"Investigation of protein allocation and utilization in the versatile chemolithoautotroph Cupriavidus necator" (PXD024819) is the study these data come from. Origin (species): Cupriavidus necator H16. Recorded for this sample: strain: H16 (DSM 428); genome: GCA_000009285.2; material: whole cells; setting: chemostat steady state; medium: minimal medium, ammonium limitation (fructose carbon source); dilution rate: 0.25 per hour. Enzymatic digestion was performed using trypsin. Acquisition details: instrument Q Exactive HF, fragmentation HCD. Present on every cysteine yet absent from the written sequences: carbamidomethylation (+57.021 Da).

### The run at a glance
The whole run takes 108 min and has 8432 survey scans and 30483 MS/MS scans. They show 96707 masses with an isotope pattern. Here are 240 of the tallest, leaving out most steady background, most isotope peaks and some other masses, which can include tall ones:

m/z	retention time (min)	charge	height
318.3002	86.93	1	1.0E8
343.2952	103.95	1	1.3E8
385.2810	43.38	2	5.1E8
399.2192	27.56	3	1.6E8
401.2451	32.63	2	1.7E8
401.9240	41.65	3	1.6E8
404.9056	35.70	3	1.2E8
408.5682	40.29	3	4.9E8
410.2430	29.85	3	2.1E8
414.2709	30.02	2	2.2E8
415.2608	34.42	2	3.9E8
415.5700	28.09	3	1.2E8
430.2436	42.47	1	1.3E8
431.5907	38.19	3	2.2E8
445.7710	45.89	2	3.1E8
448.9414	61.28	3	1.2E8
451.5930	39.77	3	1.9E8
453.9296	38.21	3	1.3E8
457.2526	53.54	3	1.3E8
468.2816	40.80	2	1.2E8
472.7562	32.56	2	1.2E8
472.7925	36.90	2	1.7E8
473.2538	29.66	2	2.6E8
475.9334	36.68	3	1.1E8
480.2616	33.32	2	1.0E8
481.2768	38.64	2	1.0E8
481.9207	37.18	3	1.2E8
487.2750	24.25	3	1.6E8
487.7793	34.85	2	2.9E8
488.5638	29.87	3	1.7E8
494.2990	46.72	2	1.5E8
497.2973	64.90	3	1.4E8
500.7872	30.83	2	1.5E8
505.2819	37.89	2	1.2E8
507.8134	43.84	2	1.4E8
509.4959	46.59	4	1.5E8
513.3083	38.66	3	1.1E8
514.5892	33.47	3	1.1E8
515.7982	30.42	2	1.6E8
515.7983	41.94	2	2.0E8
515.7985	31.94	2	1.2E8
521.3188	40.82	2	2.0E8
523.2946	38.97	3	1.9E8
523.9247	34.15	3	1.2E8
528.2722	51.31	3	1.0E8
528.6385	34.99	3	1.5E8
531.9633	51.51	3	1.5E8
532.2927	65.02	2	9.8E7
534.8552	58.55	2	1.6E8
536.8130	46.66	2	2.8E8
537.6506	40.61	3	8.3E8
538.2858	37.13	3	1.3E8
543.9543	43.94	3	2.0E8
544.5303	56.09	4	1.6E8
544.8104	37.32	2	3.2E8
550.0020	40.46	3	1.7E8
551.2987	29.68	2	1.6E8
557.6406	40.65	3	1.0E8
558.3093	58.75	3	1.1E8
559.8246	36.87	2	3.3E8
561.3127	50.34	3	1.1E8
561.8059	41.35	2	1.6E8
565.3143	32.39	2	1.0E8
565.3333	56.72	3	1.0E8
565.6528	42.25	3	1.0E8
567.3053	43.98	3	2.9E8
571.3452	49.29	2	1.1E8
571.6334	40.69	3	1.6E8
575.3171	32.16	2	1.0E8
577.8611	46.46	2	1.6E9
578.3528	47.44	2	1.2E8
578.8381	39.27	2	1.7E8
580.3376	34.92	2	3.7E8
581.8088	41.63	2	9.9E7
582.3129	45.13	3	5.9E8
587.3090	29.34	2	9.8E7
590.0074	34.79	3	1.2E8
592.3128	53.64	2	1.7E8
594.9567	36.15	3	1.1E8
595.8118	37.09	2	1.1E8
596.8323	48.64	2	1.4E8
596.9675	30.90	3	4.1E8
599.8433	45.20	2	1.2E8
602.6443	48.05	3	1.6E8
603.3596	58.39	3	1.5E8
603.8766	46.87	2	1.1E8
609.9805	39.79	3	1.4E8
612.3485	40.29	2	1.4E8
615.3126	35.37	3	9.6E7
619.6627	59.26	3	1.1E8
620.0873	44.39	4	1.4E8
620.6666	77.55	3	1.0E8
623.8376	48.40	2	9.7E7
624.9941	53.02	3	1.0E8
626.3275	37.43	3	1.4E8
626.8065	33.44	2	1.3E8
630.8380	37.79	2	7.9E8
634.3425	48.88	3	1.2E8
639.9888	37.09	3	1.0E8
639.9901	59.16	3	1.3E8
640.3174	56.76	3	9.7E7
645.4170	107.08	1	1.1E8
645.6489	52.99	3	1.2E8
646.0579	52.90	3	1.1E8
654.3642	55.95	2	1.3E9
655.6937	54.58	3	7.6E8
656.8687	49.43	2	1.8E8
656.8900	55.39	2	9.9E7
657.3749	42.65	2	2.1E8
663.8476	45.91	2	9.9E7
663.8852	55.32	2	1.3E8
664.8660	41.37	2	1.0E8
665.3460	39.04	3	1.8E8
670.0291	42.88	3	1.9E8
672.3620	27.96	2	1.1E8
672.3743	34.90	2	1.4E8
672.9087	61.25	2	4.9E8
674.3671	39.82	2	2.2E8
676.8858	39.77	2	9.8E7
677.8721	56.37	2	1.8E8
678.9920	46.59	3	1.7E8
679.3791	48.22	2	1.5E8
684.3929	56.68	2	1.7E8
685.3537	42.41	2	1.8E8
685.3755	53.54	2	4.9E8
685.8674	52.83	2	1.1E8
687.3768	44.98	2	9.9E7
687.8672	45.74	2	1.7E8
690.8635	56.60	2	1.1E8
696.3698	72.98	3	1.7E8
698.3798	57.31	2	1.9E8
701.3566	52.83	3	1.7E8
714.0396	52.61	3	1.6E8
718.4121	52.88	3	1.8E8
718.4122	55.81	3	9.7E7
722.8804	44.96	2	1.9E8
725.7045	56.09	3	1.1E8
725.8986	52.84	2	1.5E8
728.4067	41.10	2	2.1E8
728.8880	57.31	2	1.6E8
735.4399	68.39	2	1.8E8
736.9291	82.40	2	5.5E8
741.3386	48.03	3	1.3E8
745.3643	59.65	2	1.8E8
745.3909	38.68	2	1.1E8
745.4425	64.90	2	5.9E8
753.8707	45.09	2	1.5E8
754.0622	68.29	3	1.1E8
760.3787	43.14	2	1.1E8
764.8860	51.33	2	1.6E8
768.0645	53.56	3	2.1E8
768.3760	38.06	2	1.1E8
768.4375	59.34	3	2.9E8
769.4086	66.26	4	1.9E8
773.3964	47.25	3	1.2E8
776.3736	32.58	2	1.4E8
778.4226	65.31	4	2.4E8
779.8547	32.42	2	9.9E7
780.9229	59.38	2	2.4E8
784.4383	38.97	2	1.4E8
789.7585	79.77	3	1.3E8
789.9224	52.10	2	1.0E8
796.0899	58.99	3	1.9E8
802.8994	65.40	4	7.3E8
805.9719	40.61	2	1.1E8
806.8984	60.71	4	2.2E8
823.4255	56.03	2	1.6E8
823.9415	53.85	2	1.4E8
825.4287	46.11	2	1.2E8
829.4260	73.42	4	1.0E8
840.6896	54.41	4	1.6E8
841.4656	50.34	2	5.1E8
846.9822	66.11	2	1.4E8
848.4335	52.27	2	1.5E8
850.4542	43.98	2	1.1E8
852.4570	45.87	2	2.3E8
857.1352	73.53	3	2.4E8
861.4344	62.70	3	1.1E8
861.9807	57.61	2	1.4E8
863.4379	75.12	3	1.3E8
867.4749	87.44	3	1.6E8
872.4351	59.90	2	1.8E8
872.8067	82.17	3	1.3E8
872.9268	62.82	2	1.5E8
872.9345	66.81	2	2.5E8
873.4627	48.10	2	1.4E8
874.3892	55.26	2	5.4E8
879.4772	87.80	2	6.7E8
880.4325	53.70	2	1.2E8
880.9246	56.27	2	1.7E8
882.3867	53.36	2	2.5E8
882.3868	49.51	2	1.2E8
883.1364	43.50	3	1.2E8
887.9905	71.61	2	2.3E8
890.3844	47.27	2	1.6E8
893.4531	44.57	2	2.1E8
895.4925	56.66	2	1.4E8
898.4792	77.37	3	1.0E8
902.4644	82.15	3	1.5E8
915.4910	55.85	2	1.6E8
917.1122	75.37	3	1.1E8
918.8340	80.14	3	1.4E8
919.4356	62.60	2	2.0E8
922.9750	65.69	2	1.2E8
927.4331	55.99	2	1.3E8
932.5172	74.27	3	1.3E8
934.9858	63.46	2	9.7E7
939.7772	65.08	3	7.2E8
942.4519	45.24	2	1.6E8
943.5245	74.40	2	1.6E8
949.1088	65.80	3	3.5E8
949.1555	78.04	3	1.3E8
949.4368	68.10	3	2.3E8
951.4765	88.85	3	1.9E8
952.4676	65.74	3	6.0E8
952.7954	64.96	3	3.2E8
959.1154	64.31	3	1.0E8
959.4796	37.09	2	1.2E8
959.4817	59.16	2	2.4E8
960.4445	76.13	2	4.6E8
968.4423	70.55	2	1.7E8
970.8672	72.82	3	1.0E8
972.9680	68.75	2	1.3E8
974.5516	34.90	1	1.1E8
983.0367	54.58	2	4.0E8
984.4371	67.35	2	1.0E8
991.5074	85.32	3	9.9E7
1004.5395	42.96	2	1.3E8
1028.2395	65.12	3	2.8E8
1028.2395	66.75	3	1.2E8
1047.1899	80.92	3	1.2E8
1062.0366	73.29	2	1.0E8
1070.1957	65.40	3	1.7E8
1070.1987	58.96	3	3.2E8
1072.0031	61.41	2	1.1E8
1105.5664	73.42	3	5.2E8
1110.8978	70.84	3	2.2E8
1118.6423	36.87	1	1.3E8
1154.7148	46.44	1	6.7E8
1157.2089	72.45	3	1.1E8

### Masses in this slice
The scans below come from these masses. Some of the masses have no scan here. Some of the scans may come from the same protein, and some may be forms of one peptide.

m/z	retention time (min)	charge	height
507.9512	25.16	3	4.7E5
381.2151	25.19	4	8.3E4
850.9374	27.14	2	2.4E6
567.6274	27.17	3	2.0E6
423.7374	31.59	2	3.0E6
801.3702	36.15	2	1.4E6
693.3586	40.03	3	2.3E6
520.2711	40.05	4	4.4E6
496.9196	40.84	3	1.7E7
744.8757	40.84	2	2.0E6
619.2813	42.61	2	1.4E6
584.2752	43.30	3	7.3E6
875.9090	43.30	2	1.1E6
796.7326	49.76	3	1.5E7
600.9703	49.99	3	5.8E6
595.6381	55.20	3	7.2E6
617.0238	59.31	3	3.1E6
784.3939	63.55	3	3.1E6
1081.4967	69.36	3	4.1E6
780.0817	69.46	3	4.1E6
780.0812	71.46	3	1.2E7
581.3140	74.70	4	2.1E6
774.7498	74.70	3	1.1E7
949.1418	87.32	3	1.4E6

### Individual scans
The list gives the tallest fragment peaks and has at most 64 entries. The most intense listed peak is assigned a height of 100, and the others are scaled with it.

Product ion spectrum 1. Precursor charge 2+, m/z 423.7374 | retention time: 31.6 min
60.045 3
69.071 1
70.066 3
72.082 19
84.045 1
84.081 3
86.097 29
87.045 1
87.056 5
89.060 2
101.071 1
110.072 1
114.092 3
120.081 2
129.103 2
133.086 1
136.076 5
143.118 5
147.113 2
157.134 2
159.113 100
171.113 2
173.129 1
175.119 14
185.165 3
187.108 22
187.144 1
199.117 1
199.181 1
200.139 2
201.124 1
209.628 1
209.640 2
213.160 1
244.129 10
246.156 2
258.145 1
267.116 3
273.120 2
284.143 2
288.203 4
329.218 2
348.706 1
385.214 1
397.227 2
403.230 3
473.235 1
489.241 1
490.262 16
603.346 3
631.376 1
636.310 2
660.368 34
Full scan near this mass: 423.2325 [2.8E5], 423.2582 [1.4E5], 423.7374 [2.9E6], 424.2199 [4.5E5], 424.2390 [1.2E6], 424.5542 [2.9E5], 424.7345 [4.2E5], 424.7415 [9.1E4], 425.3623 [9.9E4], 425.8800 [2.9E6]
Possible identities:
  SVGLSLDR (99%)
Protein: Outer membrane protein assembly factor BamC (bamC, Q0KCC5)
Fragment assignments: 159.113 a_2, 660.368 y_6, 86.097 imm L/I, 187.108 b_2, 72.082 imm V, 490.262 y_4, 175.119 y_1, 244.129 b_3, 143.118 GL-CO internal, 60.045 a_1, 403.230 y_3, 603.346 y_5, 171.113 GL internal, 273.120 y_2-NH3, 258.145 GLS internal, 173.129 LS-CO internal, 201.124 LS internal, 473.235 y_4-NH3

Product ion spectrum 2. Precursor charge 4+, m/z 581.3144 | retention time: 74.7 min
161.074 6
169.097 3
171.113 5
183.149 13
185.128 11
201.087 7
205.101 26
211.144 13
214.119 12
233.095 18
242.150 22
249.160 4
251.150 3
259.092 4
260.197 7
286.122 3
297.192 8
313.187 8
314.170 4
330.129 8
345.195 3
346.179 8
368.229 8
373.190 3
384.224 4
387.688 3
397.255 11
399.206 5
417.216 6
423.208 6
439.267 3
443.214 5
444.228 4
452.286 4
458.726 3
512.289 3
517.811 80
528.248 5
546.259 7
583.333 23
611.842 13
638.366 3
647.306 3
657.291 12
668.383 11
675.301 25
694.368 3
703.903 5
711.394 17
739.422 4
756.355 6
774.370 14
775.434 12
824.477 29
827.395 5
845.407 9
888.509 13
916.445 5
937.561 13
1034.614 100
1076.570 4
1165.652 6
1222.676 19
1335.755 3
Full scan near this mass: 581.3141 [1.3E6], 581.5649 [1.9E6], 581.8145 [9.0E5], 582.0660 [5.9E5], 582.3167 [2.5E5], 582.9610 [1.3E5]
Possible identities:
  TMLAEEVAAALGMPLLQWHIK (99%)
Protein: MoxR family ATPase (H16_A1118, Q0KCL2)
Fragment assignments: 1034.614 y_8, 517.811 y_8++, 824.477 y_6, 205.101 a_2, 675.301 b_6, 583.333 y_4, 242.150 LQ internal, 1222.676 y_10, 233.095 b_2, 711.394 y_5, 774.370 b_7, 937.561 y_7, 211.144 PL internal, 183.149 PL-CO internal, 611.842 y_10++, 214.119 AAA internal, 657.291 b_6-H2O, 668.383 y_11++, 185.128 LA internal, 397.255 y_3, 845.407 b_8, 313.187 VAAA internal, 330.129 AEE internal, 346.179 b_3, 546.259 b_5, 260.197 y_2, 201.087 AE internal, 756.355 b_7-H2O, 1165.652 y_9, 417.216 b_4, 399.206 b_4-H2O, 528.248 b_5-H2O, 171.113 VA internal, 827.395 b_8-H2O, 916.445 b_9, 443.214 LAEE internal, 703.903 y_12++, 314.170 LAE internal, 259.092 EE internal, 739.422 y_13++, 452.286 PLLQ internal, 694.368 y_5-NH3, 1335.755 y_11, 647.306 a_6, 638.366 PLLQW internal, 286.122 GMP internal, 373.190 ALGM internal, 251.150 HI internal

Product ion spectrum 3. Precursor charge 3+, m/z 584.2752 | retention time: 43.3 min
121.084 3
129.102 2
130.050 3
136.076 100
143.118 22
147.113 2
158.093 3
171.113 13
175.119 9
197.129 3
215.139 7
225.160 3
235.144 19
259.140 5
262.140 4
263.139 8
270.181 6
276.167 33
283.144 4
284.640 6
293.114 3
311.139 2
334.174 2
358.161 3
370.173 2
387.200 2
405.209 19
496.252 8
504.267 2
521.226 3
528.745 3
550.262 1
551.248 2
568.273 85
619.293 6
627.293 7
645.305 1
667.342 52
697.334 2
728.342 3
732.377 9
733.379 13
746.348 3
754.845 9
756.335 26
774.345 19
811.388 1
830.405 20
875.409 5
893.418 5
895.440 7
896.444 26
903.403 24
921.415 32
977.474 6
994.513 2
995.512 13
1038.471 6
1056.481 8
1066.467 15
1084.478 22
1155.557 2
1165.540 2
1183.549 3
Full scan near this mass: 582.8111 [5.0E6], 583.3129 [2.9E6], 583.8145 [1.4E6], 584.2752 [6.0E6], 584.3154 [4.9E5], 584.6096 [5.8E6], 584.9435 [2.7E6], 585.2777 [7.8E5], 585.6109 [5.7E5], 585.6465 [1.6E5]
Possible identities:
  ELDRMEFYVYETR (99%)
Protein: MoxR family ATPase (H16_A1118, Q0KCL2)
Fragment assignments: 136.076 imm Y, 568.273 y_4, 667.342 y_5, 276.167 y_2, 921.415 b_7, 756.335 b_6-H2O, 903.403 b_7-H2O, 1084.478 b_8, 830.405 y_6, 774.345 b_6, 405.209 y_3, 235.144 YV-CO internal, 1066.467 b_8-H2O, 754.845 y_11++, 175.119 y_1, 263.139 YV internal, 1056.481 a_8, 496.252 b_4-H2O, 215.139 a_2, 627.293 b_5-H2O, 284.640 y_4++, 977.474 y_7, 893.418 a_7, 259.140 y_2-NH3, 283.144 FY-CO internal, 1183.549 b_9, 293.114 YE internal, 358.161 b_3, 158.093 y_1-NH3, 746.348 a_6, 1155.557 a_9, 697.334 y_10++, 551.248 y_4-NH3, 387.200 y_3-H2O, 1165.540 b_9-H2O, 311.139 FY internal, 334.174 y_5++, 550.262 y_4-H2O, 645.305 b_5, 811.388 y_12++

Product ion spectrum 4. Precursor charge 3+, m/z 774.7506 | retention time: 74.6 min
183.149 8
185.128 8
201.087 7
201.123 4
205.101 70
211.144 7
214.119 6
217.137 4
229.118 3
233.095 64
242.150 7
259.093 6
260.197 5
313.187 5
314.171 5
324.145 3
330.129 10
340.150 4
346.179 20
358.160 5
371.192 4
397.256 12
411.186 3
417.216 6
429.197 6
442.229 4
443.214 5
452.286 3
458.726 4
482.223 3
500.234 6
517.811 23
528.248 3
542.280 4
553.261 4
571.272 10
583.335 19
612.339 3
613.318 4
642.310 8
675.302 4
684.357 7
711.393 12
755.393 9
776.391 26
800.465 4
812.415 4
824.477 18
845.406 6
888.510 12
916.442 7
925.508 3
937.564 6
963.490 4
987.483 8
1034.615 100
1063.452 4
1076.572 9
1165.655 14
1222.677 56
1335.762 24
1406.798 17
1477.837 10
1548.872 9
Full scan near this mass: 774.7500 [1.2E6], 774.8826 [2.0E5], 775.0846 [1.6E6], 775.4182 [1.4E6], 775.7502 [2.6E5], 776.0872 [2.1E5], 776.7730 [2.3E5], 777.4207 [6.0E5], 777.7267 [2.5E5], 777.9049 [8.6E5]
The same neutral mass as scan 2, in a different charge state and at about the same time. Shared peaks include scan 2's y_5, y_6, y_7, y_8, y_8++, y_9, y_10 and y_11.
Possible identities:
  TMLAEEVAAALGMPLLQWHIK (99%)
Protein: MoxR family ATPase (H16_A1118, Q0KCL2)
Fragment assignments: 1034.615 y_8, 205.101 a_2, 233.095 b_2, 1222.677 y_10, 1335.762 y_11, 517.811 y_8++, 346.179 b_3, 583.335 y_4, 824.477 y_6, 1406.798 y_12, 1165.655 y_9, 397.256 y_3, 711.393 y_5, 1477.837 y_13, 330.129 AEE internal, 1548.872 y_14, 185.128 LA internal, 987.483 b_10, 183.149 PL-CO internal, 916.442 b_9, 201.087 AE internal, 242.150 LQ internal, 211.144 PL internal, 937.564 y_7, 429.197 AEEV internal, 259.093 EE internal, 214.119 AAA internal, 845.406 b_8, 417.216 b_4, 314.171 LAE internal, 443.214 LAEE internal, 313.187 VAAA internal, 260.197 y_2, 358.160 EEV internal, 201.123 EV-CO internal, 340.150 EEV-H2O internal, 675.302 b_6, 371.192 EVAA internal, 452.286 PLLQ internal, 229.118 EV internal, 528.248 b_5-H2O, 324.145 WH internal

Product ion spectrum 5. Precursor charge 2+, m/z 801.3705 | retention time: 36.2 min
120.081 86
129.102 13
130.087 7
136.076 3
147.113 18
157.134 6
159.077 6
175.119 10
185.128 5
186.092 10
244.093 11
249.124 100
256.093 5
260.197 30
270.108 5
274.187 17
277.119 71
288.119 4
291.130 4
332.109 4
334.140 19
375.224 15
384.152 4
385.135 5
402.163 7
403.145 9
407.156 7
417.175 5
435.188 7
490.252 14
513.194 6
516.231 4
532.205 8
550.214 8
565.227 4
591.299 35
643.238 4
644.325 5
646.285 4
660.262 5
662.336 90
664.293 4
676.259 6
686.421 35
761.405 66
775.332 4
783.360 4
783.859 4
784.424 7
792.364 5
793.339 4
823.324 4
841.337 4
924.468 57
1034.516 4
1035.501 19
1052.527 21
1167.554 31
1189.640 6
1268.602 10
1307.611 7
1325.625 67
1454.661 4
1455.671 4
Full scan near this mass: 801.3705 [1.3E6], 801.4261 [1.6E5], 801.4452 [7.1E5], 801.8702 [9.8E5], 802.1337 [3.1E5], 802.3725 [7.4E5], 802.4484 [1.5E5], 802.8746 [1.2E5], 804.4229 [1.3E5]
Possible identities:
  FEGTDQYVATDDLK (99%)
Protein: MoxR family ATPase (H16_A1118, Q0KCL2)
Fragment assignments: 249.124 a_2, 662.336 y_6, 120.081 imm F, 277.119 b_2, 1325.625 y_12, 761.405 y_7, 924.468 y_8, 591.299 y_5, 1167.554 y_10, 260.197 y_2, 1052.527 y_9, 1035.501 y_9-NH3, 334.140 b_3, 147.113 y_1, 375.224 y_3, 490.252 y_4, 129.102 y_1-H2O, 244.093 DQ internal, 1268.602 y_11, 403.145 EGTD internal, 550.214 b_5, 532.205 b_5-H2O, 407.156 DQY internal, 130.087 y_1-NH3, 435.188 b_4, 402.163 GTDQ internal, 1307.611 y_12-H2O, 159.077 GT internal, 660.262 b_6-H2O, 644.325 y_6-H2O, 270.108 EGT-H2O internal, 417.175 b_4-H2O, 792.364 parent-H2O++, 841.337 b_7, 288.119 EGT internal, 1455.671 y_13 isotope, 823.324 b_7-H2O, 1454.661 y_13, 1034.516 y_9-H2O, 332.109 TDD internal, 136.076 imm Y

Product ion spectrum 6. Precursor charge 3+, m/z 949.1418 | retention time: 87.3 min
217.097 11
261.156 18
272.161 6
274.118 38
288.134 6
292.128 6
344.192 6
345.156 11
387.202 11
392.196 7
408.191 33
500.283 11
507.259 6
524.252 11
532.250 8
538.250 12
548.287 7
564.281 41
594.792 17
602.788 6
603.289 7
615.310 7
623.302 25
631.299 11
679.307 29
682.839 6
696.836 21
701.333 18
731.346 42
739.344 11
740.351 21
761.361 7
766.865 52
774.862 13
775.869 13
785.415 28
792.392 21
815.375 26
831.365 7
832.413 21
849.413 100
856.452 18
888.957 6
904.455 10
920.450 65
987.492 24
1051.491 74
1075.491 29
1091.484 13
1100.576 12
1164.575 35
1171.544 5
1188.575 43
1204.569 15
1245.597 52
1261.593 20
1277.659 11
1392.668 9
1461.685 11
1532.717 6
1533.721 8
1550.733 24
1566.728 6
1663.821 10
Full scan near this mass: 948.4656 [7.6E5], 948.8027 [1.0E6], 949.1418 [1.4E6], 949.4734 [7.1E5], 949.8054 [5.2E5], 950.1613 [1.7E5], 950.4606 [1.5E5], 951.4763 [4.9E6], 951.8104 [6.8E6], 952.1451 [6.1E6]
Possible identities: no confident match

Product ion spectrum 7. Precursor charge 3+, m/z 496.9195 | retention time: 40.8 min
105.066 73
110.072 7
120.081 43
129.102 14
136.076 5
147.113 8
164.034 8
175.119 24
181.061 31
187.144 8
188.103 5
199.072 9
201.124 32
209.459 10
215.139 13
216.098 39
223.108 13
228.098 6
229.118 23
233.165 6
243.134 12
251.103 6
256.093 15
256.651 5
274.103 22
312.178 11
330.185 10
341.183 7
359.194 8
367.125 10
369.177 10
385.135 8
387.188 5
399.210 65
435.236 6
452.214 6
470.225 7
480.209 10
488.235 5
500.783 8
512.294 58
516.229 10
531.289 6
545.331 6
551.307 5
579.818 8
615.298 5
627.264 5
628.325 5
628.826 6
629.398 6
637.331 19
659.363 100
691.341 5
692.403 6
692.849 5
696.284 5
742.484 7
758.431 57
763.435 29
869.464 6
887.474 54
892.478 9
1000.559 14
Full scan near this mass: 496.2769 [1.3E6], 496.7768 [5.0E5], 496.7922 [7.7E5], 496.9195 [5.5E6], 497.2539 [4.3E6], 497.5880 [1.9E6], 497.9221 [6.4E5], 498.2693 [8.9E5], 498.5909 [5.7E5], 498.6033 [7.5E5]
Possible identities:
  SQN[+0.9840]GTLEVFISHR (99%)
Protein: Outer membrane protein assembly factor BamC (bamC, Q0KCC5)
Fragment assignments: 659.363 y_5, 399.210 y_3, 512.294 y_4, 758.431 y_6, 887.474 y_7, 120.081 imm F, 216.098 b_2, 201.124 IS internal, 175.119 y_1, 229.118 EV internal, 274.103 N[+0.9840]GT internal, 637.331 y_11++, 256.093 N[+0.9840]GT-H2O internal, 1000.559 y_8, 215.139 TL internal, 243.134 LE internal, 312.178 y_2, 330.185 y_5++, 199.072 b_2-NH3, 187.144 TL-CO internal, 500.783 y_8++, 579.818 y_10++, 110.072 imm H, 869.464 y_7-H2O, 628.826 y_11-H2O++ isotope, 435.236 y_7-H2O++, 256.651 y_4++, 692.849 y_12-NH3++, 188.103 a_2, 387.188 N[+0.9840]GTL internal, 551.307 y_9++, 628.325 y_11-H2O++

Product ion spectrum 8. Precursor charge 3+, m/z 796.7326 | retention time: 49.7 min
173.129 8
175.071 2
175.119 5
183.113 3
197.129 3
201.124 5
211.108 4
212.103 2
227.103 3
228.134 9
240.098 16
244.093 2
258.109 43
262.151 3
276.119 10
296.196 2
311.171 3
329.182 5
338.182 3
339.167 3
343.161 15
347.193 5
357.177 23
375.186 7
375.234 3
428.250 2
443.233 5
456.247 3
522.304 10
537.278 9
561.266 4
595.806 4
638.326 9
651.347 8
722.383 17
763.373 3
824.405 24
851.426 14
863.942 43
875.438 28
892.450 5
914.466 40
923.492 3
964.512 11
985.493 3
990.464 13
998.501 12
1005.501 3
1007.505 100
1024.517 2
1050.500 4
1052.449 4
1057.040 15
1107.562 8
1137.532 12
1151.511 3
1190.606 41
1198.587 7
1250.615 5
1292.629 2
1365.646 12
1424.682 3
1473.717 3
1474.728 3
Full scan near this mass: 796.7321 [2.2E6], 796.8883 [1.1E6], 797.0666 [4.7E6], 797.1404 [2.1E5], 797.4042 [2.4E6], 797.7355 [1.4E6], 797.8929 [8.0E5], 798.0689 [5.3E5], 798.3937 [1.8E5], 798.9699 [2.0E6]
Possible identities:
  SSTVWTPRPADPELEAEFLSR (99%)
Protein: Outer membrane protein assembly factor BamC (bamC, Q0KCC5)
Fragment assignments: 1007.505 y_17++, 258.109 b_3-H2O, 863.942 y_15++, 1190.606 y_10, 914.466 y_16++, 357.177 b_4-H2O, 722.383 y_6, 1057.040 y_18++, 851.426 y_7, 998.501 y_17-H2O++, 964.512 y_8, 276.119 b_3, 522.304 y_4, 537.278 PRPAD internal, 651.347 y_5, 173.129 TV-CO internal, 1107.562 y_19++, 375.186 b_4, 1198.587 b_11, 201.124 TV internal, 175.119 y_1, 347.193 a_4, 595.806 y_10++, 561.266 b_5, 1474.728 y_13 isotope, 1424.682 b_13, 183.113 TV-H2O internal, 1473.717 y_13, 262.151 y_2, 227.103 PE internal, 375.234 y_3, 175.071 b_2

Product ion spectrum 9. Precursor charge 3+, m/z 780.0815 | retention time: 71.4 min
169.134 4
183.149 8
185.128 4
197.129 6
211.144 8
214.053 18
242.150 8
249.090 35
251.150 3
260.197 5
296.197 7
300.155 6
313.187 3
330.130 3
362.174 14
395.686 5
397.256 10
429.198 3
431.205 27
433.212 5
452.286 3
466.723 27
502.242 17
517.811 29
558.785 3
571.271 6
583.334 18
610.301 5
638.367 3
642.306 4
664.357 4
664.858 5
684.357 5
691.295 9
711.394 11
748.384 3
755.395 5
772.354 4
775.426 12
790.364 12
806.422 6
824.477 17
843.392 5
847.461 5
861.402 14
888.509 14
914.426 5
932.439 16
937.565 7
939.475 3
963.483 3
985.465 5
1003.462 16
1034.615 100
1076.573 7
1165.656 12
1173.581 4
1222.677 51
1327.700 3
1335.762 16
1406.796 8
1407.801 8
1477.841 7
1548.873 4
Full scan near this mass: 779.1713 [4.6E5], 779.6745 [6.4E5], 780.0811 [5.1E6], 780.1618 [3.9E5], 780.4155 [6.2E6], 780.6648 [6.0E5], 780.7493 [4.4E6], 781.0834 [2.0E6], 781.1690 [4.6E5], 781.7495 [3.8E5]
Against scan 4, the neutral mass is about 15.99 Da heavier. Recurring here: that scan's y_8, y_8++, y_9, y_10, y_11, y_12, y_13 and y_14. Moved by the same mass: scan 4's b_2 to 249.090, b_3 to 362.174, b_4 to 433.212, b_6 to 691.295, b_8 to 861.402.
Possible identities:
  TM[+15.9949]LAEEVAAALGMPLLQWHIK (99%)
Protein: MoxR family ATPase (H16_A1118, Q0KCL2)
Fragment assignments: 1034.615 y_8, 1222.677 y_10, 249.090 b_2, 517.811 y_8++, 583.334 y_4, 824.477 y_6, 932.439 b_9, 1335.762 y_11, 362.174 b_3, 861.402 b_8, 775.426 PLLQWH internal, 1165.656 y_9, 790.364 b_7, 711.394 y_5, 397.256 y_3, 691.295 b_6, 183.149 PL-CO internal, 1407.801 y_12 isotope, 1406.796 y_12, 242.150 LQ internal, 211.144 PL internal, 937.565 y_7, 1477.841 y_13, 300.155 EVA internal, 433.212 b_4, 843.392 b_8-H2O, 260.197 y_2, 914.426 b_9-H2O, 985.465 b_10-H2O, 1548.873 y_14, 185.128 LA internal, 1173.581 b_12, 772.354 b_7-H2O, 313.187 VAAA internal, 330.130 AEE internal, 429.198 AEEV internal, 251.150 HI internal, 452.286 PLLQ internal, 638.367 PLLQW internal, 939.475 b_10-CH4SO

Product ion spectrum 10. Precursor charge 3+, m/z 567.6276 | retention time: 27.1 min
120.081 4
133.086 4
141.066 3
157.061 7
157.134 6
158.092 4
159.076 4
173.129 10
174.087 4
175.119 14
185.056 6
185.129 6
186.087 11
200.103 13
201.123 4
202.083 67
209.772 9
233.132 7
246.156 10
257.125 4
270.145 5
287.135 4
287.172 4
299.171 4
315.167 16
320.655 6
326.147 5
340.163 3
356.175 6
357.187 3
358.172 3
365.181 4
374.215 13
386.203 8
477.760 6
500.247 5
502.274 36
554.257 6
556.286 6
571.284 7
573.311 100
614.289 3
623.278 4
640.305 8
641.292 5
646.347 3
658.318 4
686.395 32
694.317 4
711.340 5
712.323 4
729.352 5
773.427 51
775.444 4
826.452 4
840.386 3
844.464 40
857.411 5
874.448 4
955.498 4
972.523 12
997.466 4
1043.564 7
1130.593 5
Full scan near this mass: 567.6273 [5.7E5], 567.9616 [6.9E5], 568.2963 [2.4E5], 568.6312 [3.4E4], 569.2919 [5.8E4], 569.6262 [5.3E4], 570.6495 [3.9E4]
Possible identities:
  SNIANASAQASIAQQAR (99%)
Protein: MoxR family ATPase (H16_A1118, Q0KCL2)
Fragment assignments: 573.311 y_5, 202.083 b_2, 773.427 y_7, 844.464 y_8, 502.274 y_4, 686.395 y_6, 315.167 b_3, 175.119 y_1, 200.103 AQ internal, 374.215 y_3, 972.523 y_9, 186.087 AN internal, 246.156 y_2, 173.129 SI-CO internal, 640.305 b_7-H2O, 386.203 b_4, 571.284 b_6, 1043.564 y_10, 185.056 b_2-NH3, 477.760 y_9-H2O++, 157.134 IA-CO internal, 556.286 y_5-NH3, 554.257 b_6-NH3, 185.129 IA internal, 1130.593 y_11, 641.292 b_7-NH3, 729.352 b_8, 711.340 b_8-H2O, 500.247 b_5, 857.411 b_9, 712.323 b_8-NH3, 287.135 SAQ internal, 174.087 a_2, 658.318 b_7, 158.092 y_1-NH3, 299.171 NIA internal, 201.123 SI internal, 257.125 QQ internal, 997.466 b_11-H2O, 826.452 y_8-H2O, 955.498 y_9-NH3, 159.076 AS internal, 287.172 a_3, 358.172 ASAQ internal, 840.386 b_9-NH3, 357.187 y_3-NH3, 141.066 AS-H2O internal

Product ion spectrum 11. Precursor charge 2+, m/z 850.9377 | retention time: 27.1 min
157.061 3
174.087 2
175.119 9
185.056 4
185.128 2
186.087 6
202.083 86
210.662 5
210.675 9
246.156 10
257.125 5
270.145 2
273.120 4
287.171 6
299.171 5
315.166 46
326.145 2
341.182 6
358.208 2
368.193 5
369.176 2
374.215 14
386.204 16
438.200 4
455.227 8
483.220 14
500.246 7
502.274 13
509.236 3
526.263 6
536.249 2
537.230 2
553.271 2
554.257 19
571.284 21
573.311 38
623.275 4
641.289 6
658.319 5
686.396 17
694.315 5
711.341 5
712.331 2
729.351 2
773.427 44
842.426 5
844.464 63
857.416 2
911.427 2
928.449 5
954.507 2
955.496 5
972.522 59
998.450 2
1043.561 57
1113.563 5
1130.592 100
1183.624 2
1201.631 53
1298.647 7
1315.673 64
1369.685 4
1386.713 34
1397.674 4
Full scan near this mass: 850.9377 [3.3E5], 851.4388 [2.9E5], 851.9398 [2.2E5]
The same neutral mass as scan 10, in a different charge state and at about the same time. Shared peaks include scan 10's y_4, y_5, y_6, y_7, y_8, y_9, y_10 and y_11.
Possible identities:
  SNIANASAQASIAQQAR (99%)
Protein: MoxR family ATPase (H16_A1118, Q0KCL2)
Fragment assignments: 1130.592 y_11, 202.083 b_2, 1315.673 y_13, 844.464 y_8, 972.522 y_9, 1043.561 y_10, 1201.631 y_12, 315.166 b_3, 773.427 y_7, 573.311 y_5, 1386.713 y_14, 571.284 b_6, 554.257 b_6-NH3, 686.396 y_6, 386.204 b_4, 374.215 y_3, 483.220 b_5-NH3, 502.274 y_4, 246.156 y_2, 175.119 y_1, 1298.647 y_13-NH3, 500.246 b_5, 641.289 b_7-NH3, 186.087 AN internal, 287.171 a_3, 299.171 NIA internal, 842.426 parent-NH3++, 257.125 QQ internal, 368.193 b_4-H2O, 928.449 b_10, 1113.563 y_11-NH3, 711.341 b_8-H2O, 955.496 y_9-NH3, 658.319 b_7, 1369.685 y_14-NH3, 185.056 b_2-NH3, 273.120 NAS internal, 729.351 b_8, 911.427 b_10-NH3, 954.507 y_9-H2O, 174.087 a_2, 712.331 b_8-NH3, 857.416 b_9, 185.128 IA internal, 998.450 b_11-NH3, 553.271 b_6-H2O, 358.208 a_4, 1183.624 y_12-H2O, 369.176 b_4-NH3

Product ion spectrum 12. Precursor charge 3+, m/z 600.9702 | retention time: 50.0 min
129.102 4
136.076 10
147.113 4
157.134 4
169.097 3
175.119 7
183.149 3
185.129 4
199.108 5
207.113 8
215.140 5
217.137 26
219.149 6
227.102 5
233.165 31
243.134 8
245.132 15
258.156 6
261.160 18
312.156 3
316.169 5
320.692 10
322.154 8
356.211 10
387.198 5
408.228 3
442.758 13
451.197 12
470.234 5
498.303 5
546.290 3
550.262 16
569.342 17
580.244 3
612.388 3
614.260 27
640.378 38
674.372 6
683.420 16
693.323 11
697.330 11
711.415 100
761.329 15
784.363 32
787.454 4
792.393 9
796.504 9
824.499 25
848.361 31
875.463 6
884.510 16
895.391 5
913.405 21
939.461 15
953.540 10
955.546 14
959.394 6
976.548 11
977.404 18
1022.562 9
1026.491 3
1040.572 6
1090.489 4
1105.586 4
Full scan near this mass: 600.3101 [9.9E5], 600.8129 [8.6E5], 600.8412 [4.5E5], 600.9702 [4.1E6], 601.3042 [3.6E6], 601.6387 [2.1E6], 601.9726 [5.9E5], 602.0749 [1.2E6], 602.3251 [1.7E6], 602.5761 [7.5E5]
Possible identities:
  RELVAAALESFYEM[+15.9949]R (99%)
Protein: MoxR family ATPase (H16_A1118, Q0KCL2)
Fragment assignments: 711.415 b_7, 640.378 b_6, 784.363 y_6-CH4SO, 848.361 y_6, 614.260 y_4, 824.499 b_8, 913.405 y_7-CH4SO, 977.404 y_7, 569.342 b_5, 683.420 a_7, 550.262 y_4-CH4SO, 761.329 y_5, 451.197 y_3, 697.330 y_5-CH4SO, 693.323 y_12-NH3++, 320.692 b_6++, 136.076 imm Y, 356.211 b_7++, 953.540 b_9, 1022.562 b_10-H2O, 796.504 a_8, 243.134 EL internal, 322.154 y_2, 175.119 y_1, 258.156 a_2, 1040.572 b_10, 959.394 y_7-H2O, 387.198 y_3-CH4SO, 215.140 EL-CO internal, 498.303 b_4, 185.129 AL internal, 157.134 AL-CO internal, 1090.489 y_8, 1026.491 y_8-CH4SO, 612.388 a_6
Likely also present: FLFVM[+15.9949]DAVNK (2+), giving 147.113 y_1, 261.160 b_2, 408.228 b_3, 546.290 y_5, 792.393 y_7, 939.461 b_8

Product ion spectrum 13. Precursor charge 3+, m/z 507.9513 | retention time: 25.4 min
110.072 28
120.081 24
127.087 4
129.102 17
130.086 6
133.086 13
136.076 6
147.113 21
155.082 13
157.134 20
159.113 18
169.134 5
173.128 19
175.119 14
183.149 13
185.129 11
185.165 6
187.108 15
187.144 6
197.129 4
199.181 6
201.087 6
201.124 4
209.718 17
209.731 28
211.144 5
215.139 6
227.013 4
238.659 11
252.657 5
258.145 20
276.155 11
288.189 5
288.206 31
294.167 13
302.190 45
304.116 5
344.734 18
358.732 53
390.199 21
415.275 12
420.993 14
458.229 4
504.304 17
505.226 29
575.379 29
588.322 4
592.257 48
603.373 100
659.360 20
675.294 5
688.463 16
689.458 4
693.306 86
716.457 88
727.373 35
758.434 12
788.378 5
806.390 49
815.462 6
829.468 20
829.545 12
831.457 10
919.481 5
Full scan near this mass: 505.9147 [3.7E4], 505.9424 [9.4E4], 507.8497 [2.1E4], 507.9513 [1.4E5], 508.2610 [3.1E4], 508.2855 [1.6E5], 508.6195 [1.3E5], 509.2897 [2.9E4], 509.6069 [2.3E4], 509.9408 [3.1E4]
Possible identities:
  HRPLVIITSN[+0.9840]NEK (95%)
Protein: MoxR family ATPase (H16_A1118, Q0KCL2)
Fragment assignments: 603.373 b_5, 716.457 b_6, 693.306 y_6, 358.732 b_6++, 806.390 y_7, 592.257 y_5, 302.190 b_5++, 575.379 a_5, 505.226 y_4, 110.072 imm H, 147.113 y_1, 390.199 y_3, 258.145 y_2-H2O, 129.102 y_1-H2O, 504.304 b_4, 688.463 a_6, 187.108 b_3-H2O++, 183.149 PL-CO internal, 294.167 b_2, 829.545 b_7, 415.275 b_7++, 276.155 y_2, 215.139 IT internal, 130.086 y_1-NH3, 187.144 IT-CO internal, 211.144 PL internal, 675.294 y_6-H2O, 304.116 TSN[+0.9840] internal, 919.481 y_8, 252.657 b_4++, 788.378 y_7-H2O, 197.129 IT-H2O internal

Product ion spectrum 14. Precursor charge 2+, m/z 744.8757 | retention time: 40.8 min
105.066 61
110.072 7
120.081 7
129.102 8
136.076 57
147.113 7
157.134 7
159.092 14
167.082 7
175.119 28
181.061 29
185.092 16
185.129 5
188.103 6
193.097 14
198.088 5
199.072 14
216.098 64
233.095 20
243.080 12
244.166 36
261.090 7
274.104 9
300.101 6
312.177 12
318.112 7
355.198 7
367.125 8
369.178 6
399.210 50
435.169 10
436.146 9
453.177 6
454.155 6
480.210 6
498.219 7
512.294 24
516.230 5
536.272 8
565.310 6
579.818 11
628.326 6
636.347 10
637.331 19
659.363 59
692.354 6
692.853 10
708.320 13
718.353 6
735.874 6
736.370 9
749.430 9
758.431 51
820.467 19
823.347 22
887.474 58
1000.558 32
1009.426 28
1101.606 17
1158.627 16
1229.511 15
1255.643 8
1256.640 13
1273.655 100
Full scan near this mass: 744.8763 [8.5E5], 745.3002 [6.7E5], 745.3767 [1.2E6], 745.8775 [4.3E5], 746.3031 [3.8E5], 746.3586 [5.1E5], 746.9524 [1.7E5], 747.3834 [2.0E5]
The same neutral mass as scan 7, at another charge and at about the same time. Recurring here: scan 7's y_3, y_4, y_5, y_6, y_7, y_8, y_10++ and y_11++.
Possible identities:
  SQN[+0.9840]GTLEVFISHR (99%)
Protein: Outer membrane protein assembly factor BamC (bamC, Q0KCC5)
Fragment assignments: 1273.655 y_11, 216.098 b_2, 659.363 y_5, 887.474 y_7, 758.431 y_6, 399.210 y_3, 1000.558 y_8, 175.119 y_1, 512.294 y_4, 637.331 y_11++, 1101.606 y_9, 1158.627 y_10, 199.072 b_2-NH3, 312.177 y_2, 579.818 y_10++, 692.853 y_12-NH3++, 274.104 N[+0.9840]GT internal, 736.370 parent-NH3++, 1255.643 y_11-H2O, 110.072 imm H, 120.081 imm F, 628.326 y_11-H2O++, 735.874 parent-H2O++, 692.354 y_12-H2O++, 188.103 a_2, 198.088 b_2-H2O

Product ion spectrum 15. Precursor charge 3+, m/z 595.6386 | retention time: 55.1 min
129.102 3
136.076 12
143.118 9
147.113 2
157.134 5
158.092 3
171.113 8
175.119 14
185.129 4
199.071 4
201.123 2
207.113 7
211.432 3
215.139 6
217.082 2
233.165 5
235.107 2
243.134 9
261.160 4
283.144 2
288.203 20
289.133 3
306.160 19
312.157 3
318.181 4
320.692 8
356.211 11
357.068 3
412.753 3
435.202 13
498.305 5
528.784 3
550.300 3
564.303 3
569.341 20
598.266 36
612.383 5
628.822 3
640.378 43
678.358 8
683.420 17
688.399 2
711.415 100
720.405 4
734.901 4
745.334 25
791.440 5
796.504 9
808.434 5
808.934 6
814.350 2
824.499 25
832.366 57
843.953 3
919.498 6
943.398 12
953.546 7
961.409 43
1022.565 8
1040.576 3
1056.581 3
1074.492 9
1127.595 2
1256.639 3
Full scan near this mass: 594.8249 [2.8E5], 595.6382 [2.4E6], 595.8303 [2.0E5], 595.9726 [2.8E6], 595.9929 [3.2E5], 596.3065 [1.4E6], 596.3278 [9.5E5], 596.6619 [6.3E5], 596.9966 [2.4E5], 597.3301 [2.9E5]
Relative to scan 12, this peptide measures about 15.99 Da lighter. Recurring here: scan 12's b_6, b_6++, b_7, b_7++, b_8, b_9, b_10 and y_1. Shifted by that mass: that scan's y_2 to 306.160, y_3 to 435.202, y_4 to 598.266, y_5 to 745.334, y_6 to 832.366.
Possible identities:
  RELVAAALESFYEMR (99%)
Protein: MoxR family ATPase (H16_A1118, Q0KCL2)
Fragment assignments: 711.415 b_7, 832.366 y_6, 640.378 b_6, 961.409 y_7, 598.266 y_4, 745.334 y_5, 824.499 b_8, 569.341 b_5, 306.160 y_2, 683.420 a_7, 175.119 y_1, 435.202 y_3, 943.398 y_7-H2O, 136.076 imm Y, 356.211 b_7++, 1074.492 y_8, 796.504 a_8, 243.134 EL internal, 1022.565 b_10-H2O, 320.692 b_6++, 207.113 SF-CO internal, 953.546 b_9, 215.139 EL-CO internal, 498.305 b_4, 157.134 AL-CO internal, 612.383 a_6, 199.071 ES-H2O internal, 185.129 AL internal, 1040.576 b_10, 158.092 y_1-NH3, 289.133 y_2-NH3, 412.753 b_8++, 235.107 SF internal, 814.350 y_6-H2O, 217.082 ES internal
Likely also present: VAFLVEAHQAGIFDIR (3+), giving 171.113 b_2, 288.203 y_2, 318.181 b_3, 550.300 y_4, 720.405 y_6, 791.440 y_7, 919.498 y_8, 1127.595 y_10, 1256.639 y_11

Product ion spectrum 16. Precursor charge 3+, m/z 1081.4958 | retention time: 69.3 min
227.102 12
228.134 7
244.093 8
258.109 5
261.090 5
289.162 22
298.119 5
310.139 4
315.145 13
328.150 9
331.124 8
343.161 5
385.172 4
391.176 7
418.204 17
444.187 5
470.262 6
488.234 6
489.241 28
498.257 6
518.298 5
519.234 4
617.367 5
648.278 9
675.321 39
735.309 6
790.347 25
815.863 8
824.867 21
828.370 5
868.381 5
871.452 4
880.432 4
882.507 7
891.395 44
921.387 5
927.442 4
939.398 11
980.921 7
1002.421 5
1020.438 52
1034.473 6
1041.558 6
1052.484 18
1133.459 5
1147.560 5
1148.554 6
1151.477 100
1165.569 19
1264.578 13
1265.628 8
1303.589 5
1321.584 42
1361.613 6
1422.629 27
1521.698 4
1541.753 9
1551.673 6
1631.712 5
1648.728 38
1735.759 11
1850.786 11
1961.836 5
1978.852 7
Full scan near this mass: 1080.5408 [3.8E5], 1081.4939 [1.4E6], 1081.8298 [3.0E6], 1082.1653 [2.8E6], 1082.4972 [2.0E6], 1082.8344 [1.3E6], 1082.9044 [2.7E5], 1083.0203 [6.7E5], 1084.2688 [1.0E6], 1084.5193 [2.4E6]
Possible identities:
  GFWQESGFLLVQDSPETGIMETDWAENR (99%)
Protein: Outer membrane protein assembly factor BamC (bamC, Q0KCC5)
Fragment assignments: 1151.477 y_9, 1020.438 y_8, 891.395 y_7, 1321.584 y_11, 675.321 y_5, 1648.728 y_14, 489.241 y_4, 1422.629 y_12, 790.347 y_6, 289.162 y_2, 824.867 y_14++, 1165.569 b_10, 1052.484 b_9, 418.204 y_3, 315.145 WQ internal, 227.102 PE internal, 939.398 b_8, 1850.786 y_16, 1735.759 y_15, 328.150 PET internal, 648.278 b_5, 815.863 y_14-H2O++, 244.093 QD internal, 331.124 QDS internal, 980.921 y_17-H2O++, 391.176 b_3, 228.134 VQ internal, 1978.852 y_17, 1034.473 b_9-H2O, 735.309 b_6, 498.257 PETGI internal, 1148.554 b_10-H2O isotope, 1551.673 y_13, 921.387 b_8-H2O, 343.161 VQD internal, 1147.560 b_10-H2O, 444.187 WQE internal, 868.381 y_15++, 1002.421 y_8-H2O, 258.109 QE internal, 1631.712 y_14-NH3, 261.090 ME internal, 1133.459 y_9-H2O, 385.172 PETG internal, 310.139 PET-H2O internal, 519.234 b_4

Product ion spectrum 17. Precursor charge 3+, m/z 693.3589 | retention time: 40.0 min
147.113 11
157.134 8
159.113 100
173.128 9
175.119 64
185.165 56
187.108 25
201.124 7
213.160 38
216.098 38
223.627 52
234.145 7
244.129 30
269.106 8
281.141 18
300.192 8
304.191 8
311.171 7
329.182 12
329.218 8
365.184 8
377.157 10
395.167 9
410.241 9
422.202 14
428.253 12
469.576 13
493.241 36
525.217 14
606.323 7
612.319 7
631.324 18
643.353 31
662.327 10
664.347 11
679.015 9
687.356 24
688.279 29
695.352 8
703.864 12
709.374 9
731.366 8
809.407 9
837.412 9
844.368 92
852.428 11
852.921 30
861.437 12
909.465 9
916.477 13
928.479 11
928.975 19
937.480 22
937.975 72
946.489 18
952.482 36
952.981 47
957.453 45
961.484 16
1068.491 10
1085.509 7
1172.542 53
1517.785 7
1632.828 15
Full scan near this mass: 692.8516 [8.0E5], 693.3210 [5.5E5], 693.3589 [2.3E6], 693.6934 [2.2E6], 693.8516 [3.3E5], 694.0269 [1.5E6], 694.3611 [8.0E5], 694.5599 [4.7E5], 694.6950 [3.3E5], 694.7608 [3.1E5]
Compared with scan 1, this peptide measures about 1231.59 Da heavier. Recurring here: that scan's b_2, b_3 and y_1.
Possible identities:
  SVGLSLDRVNFTVEDRDR (90%)
Protein: Outer membrane protein assembly factor BamC (bamC, Q0KCC5)
Fragment assignments: 159.113 a_2, 937.975 y_16-NH3++, 175.119 y_1, 223.627 y_3++, 952.981 b_17++ isotope, 952.482 b_17++, 244.129 b_3, 852.921 y_14-NH3++, 187.108 b_2, 687.356 parent-H2O+++, 937.480 y_16-H2O++, 631.324 y_16+++, 281.141 y_4++, 946.489 y_16++, 1632.828 b_15, 703.864 y_11++, 861.437 y_14++, 664.347 y_17+++, 852.428 y_14-H2O++, 909.465 y_15-NH3++, 173.128 LS-CO internal, 809.407 y_13-NH3++, 695.352 y_11-NH3++, 612.319 y_15+++, 201.124 LS internal, 1517.785 b_14

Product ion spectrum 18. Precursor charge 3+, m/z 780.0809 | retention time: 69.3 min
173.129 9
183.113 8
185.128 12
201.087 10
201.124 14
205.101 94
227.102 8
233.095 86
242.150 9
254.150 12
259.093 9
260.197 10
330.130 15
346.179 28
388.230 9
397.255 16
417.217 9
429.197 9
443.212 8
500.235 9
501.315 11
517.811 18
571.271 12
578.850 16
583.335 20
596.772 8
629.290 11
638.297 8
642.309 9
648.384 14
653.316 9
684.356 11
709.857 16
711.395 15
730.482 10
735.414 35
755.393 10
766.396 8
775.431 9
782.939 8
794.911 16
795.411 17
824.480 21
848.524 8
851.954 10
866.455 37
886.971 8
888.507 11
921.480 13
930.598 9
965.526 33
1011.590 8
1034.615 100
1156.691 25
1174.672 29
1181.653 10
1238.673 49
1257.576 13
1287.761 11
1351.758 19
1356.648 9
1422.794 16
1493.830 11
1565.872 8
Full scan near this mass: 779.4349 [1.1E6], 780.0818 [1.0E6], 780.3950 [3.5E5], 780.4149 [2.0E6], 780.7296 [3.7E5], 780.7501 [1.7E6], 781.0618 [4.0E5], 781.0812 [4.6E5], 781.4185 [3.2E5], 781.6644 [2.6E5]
Same precursor as scan 9, but 2 min earlier. A modification may sit on another residue here, which would move the fragments between the two sites. The peaks in common include scan 9's y_2, y_3, y_4, y_5, y_6, y_8 and y_8++.
Possible identities:
  TMLAEEVAAALGM[+15.9949]PLLQWHIK (99%)
Protein: MoxR family ATPase (H16_A1118, Q0KCL2)
Fragment assignments: 1034.615 y_8, 205.101 a_2, 233.095 b_2, 1238.673 y_10, 1174.672 y_10-CH4SO, 346.179 b_3, 824.480 y_6, 583.335 y_4, 1351.758 y_11, 517.811 y_8++, 397.255 y_3, 1422.794 y_12, 711.395 y_5, 330.130 AEE internal, 185.128 LA internal, 1287.761 y_11-CH4SO, 1493.830 y_13, 1181.653 y_9, 201.087 AE internal, 260.197 y_2, 259.093 EE internal, 429.197 AEEV internal, 242.150 LQ internal, 417.217 b_4, 443.212 LAEE internal, 782.939 y_14++

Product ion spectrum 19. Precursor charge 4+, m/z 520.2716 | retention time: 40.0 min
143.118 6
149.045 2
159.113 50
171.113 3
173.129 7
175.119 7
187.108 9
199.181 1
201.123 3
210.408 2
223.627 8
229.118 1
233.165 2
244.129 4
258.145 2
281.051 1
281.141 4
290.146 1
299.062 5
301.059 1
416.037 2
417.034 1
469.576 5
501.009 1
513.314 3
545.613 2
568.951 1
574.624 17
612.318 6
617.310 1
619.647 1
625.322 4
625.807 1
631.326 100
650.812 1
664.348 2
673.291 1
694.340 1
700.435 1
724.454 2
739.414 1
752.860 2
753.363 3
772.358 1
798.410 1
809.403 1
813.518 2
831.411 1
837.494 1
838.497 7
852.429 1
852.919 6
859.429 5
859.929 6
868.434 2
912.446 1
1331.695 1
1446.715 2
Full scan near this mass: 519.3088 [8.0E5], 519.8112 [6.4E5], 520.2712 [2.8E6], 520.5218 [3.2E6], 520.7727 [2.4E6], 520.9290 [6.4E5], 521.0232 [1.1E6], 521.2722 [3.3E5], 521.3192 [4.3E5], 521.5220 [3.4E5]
The same neutral mass as scan 17, in a different charge state and at about the same time. The peaks in common include that scan's b_2, b_3, y_1, y_3++, y_4++, y_15+++, y_16+++ and y_17+++.
Possible identities:
  SVGLSLDRVNFTVEDRDR (99%)
Protein: Outer membrane protein assembly factor BamC (bamC, Q0KCC5)
Fragment assignments: 631.326 y_16+++, 159.113 a_2, 574.624 y_14+++, 187.108 b_2, 223.627 y_3++, 175.119 y_1, 173.129 LS-CO internal, 143.118 GL-CO internal, 612.318 y_15+++, 852.919 y_14-NH3++, 469.576 y_11+++, 244.129 b_3, 281.141 y_4++, 201.123 LS internal, 171.113 GL internal, 753.363 y_12-NH3++ isotope, 752.860 y_12-NH3++, 545.613 y_13+++, 664.348 y_17+++, 258.145 GLS internal, 625.807 y_10++, 673.291 y_5-NH3, 809.403 y_13-NH3++, 229.118 LD internal, 772.358 y_6-NH3, 290.146 y_2, 852.429 y_14-H2O++

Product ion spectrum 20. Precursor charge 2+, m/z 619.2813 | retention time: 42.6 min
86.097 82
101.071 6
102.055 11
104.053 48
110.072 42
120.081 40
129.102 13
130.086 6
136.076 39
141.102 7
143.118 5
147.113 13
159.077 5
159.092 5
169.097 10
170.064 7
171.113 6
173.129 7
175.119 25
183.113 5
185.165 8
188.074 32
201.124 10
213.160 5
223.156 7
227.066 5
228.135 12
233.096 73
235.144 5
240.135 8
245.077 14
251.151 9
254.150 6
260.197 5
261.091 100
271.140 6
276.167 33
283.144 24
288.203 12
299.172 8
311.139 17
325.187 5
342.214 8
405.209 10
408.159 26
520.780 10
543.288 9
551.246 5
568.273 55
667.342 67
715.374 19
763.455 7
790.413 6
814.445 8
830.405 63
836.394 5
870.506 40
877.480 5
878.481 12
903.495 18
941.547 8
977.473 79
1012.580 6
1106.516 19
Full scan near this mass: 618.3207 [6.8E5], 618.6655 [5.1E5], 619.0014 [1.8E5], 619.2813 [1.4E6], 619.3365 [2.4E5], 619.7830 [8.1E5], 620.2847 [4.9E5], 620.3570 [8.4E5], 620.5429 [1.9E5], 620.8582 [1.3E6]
Relative to scan 3, this peptide measures about 513.26 Da lighter. Recurring here: that scan's y_1, y_2, y_3, y_4, y_5, y_6 and y_7. Shifted by that mass: that scan's b_6 to 261.091 (b_2 here), b_7 to 408.159 (b_3 here).
Possible identities:
  MEFYVYETR (99%)
Protein: MoxR family ATPase (H16_A1118, Q0KCL2)
Fragment assignments: 261.091 b_2, 977.473 y_7, 233.096 a_2, 667.342 y_5, 830.405 y_6, 568.273 y_4, 104.053 imm M, 120.081 imm F, 136.076 imm Y, 276.167 y_2, 408.159 b_3, 175.119 y_1, 283.144 FY-CO internal, 1106.516 y_8, 311.139 FY internal, 102.055 imm E, 405.209 y_3, 551.246 y_4-NH3

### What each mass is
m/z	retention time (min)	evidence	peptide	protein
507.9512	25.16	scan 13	HRPLVIITSN[+0.9840]NEK	MoxR family ATPase (Q0KCL2)
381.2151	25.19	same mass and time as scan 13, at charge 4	HRPLVIITSN[+0.9840]NEK	MoxR family ATPase (Q0KCL2)
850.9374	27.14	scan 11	SNIANASAQASIAQQAR	MoxR family ATPase (Q0KCL2)
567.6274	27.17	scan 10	SNIANASAQASIAQQAR	MoxR family ATPase (Q0KCL2)
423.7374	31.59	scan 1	SVGLSLDR	bamC
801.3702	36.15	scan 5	FEGTDQYVATDDLK	MoxR family ATPase (Q0KCL2)
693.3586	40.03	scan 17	SVGLSLDRVNFTVEDRDR	bamC
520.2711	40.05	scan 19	SVGLSLDRVNFTVEDRDR	bamC
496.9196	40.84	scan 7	SQN[+0.9840]GTLEVFISHR	bamC
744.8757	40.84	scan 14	SQN[+0.9840]GTLEVFISHR	bamC
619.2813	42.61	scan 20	MEFYVYETR	MoxR family ATPase (Q0KCL2)
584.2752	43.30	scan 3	ELDRMEFYVYETR	MoxR family ATPase (Q0KCL2)
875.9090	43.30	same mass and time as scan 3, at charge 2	ELDRMEFYVYETR	MoxR family ATPase (Q0KCL2)
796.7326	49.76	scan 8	SSTVWTPRPADPELEAEFLSR	bamC
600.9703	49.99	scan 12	RELVAAALESFYEM[+15.9949]R	MoxR family ATPase (Q0KCL2)
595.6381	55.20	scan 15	RELVAAALESFYEMR	MoxR family ATPase (Q0KCL2)
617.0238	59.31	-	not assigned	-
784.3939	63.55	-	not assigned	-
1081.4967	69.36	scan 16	GFWQESGFLLVQDSPETGIMETDWAENR	bamC
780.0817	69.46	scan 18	TMLAEEVAAALGM[+15.9949]PLLQWHIK	MoxR family ATPase (Q0KCL2)
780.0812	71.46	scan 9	TM[+15.9949]LAEEVAAALGMPLLQWHIK	MoxR family ATPase (Q0KCL2)
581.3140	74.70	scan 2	TMLAEEVAAALGMPLLQWHIK	MoxR family ATPase (Q0KCL2)
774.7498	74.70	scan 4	TMLAEEVAAALGMPLLQWHIK	MoxR family ATPase (Q0KCL2)
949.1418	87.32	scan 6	not assigned	-

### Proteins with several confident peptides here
- Scans 1, 7, 8, 14, 16, 17 and 19: 5 peptides of Outer membrane protein assembly factor BamC (bamC, Q0KCC5). These scans cover residues 135-162, 197-209, 221-241 and 313-330 of its 408 residues.
- Scans 2, 3, 4, 5, 9, 10, 11, 12, 13, 15, 18 and 20: 7 peptides of MoxR family ATPase (H16_A1118, Q0KCL2). These scans cover residues 2-32, 56-76, 147-159, 166-178 and 214-228 of its 296 residues.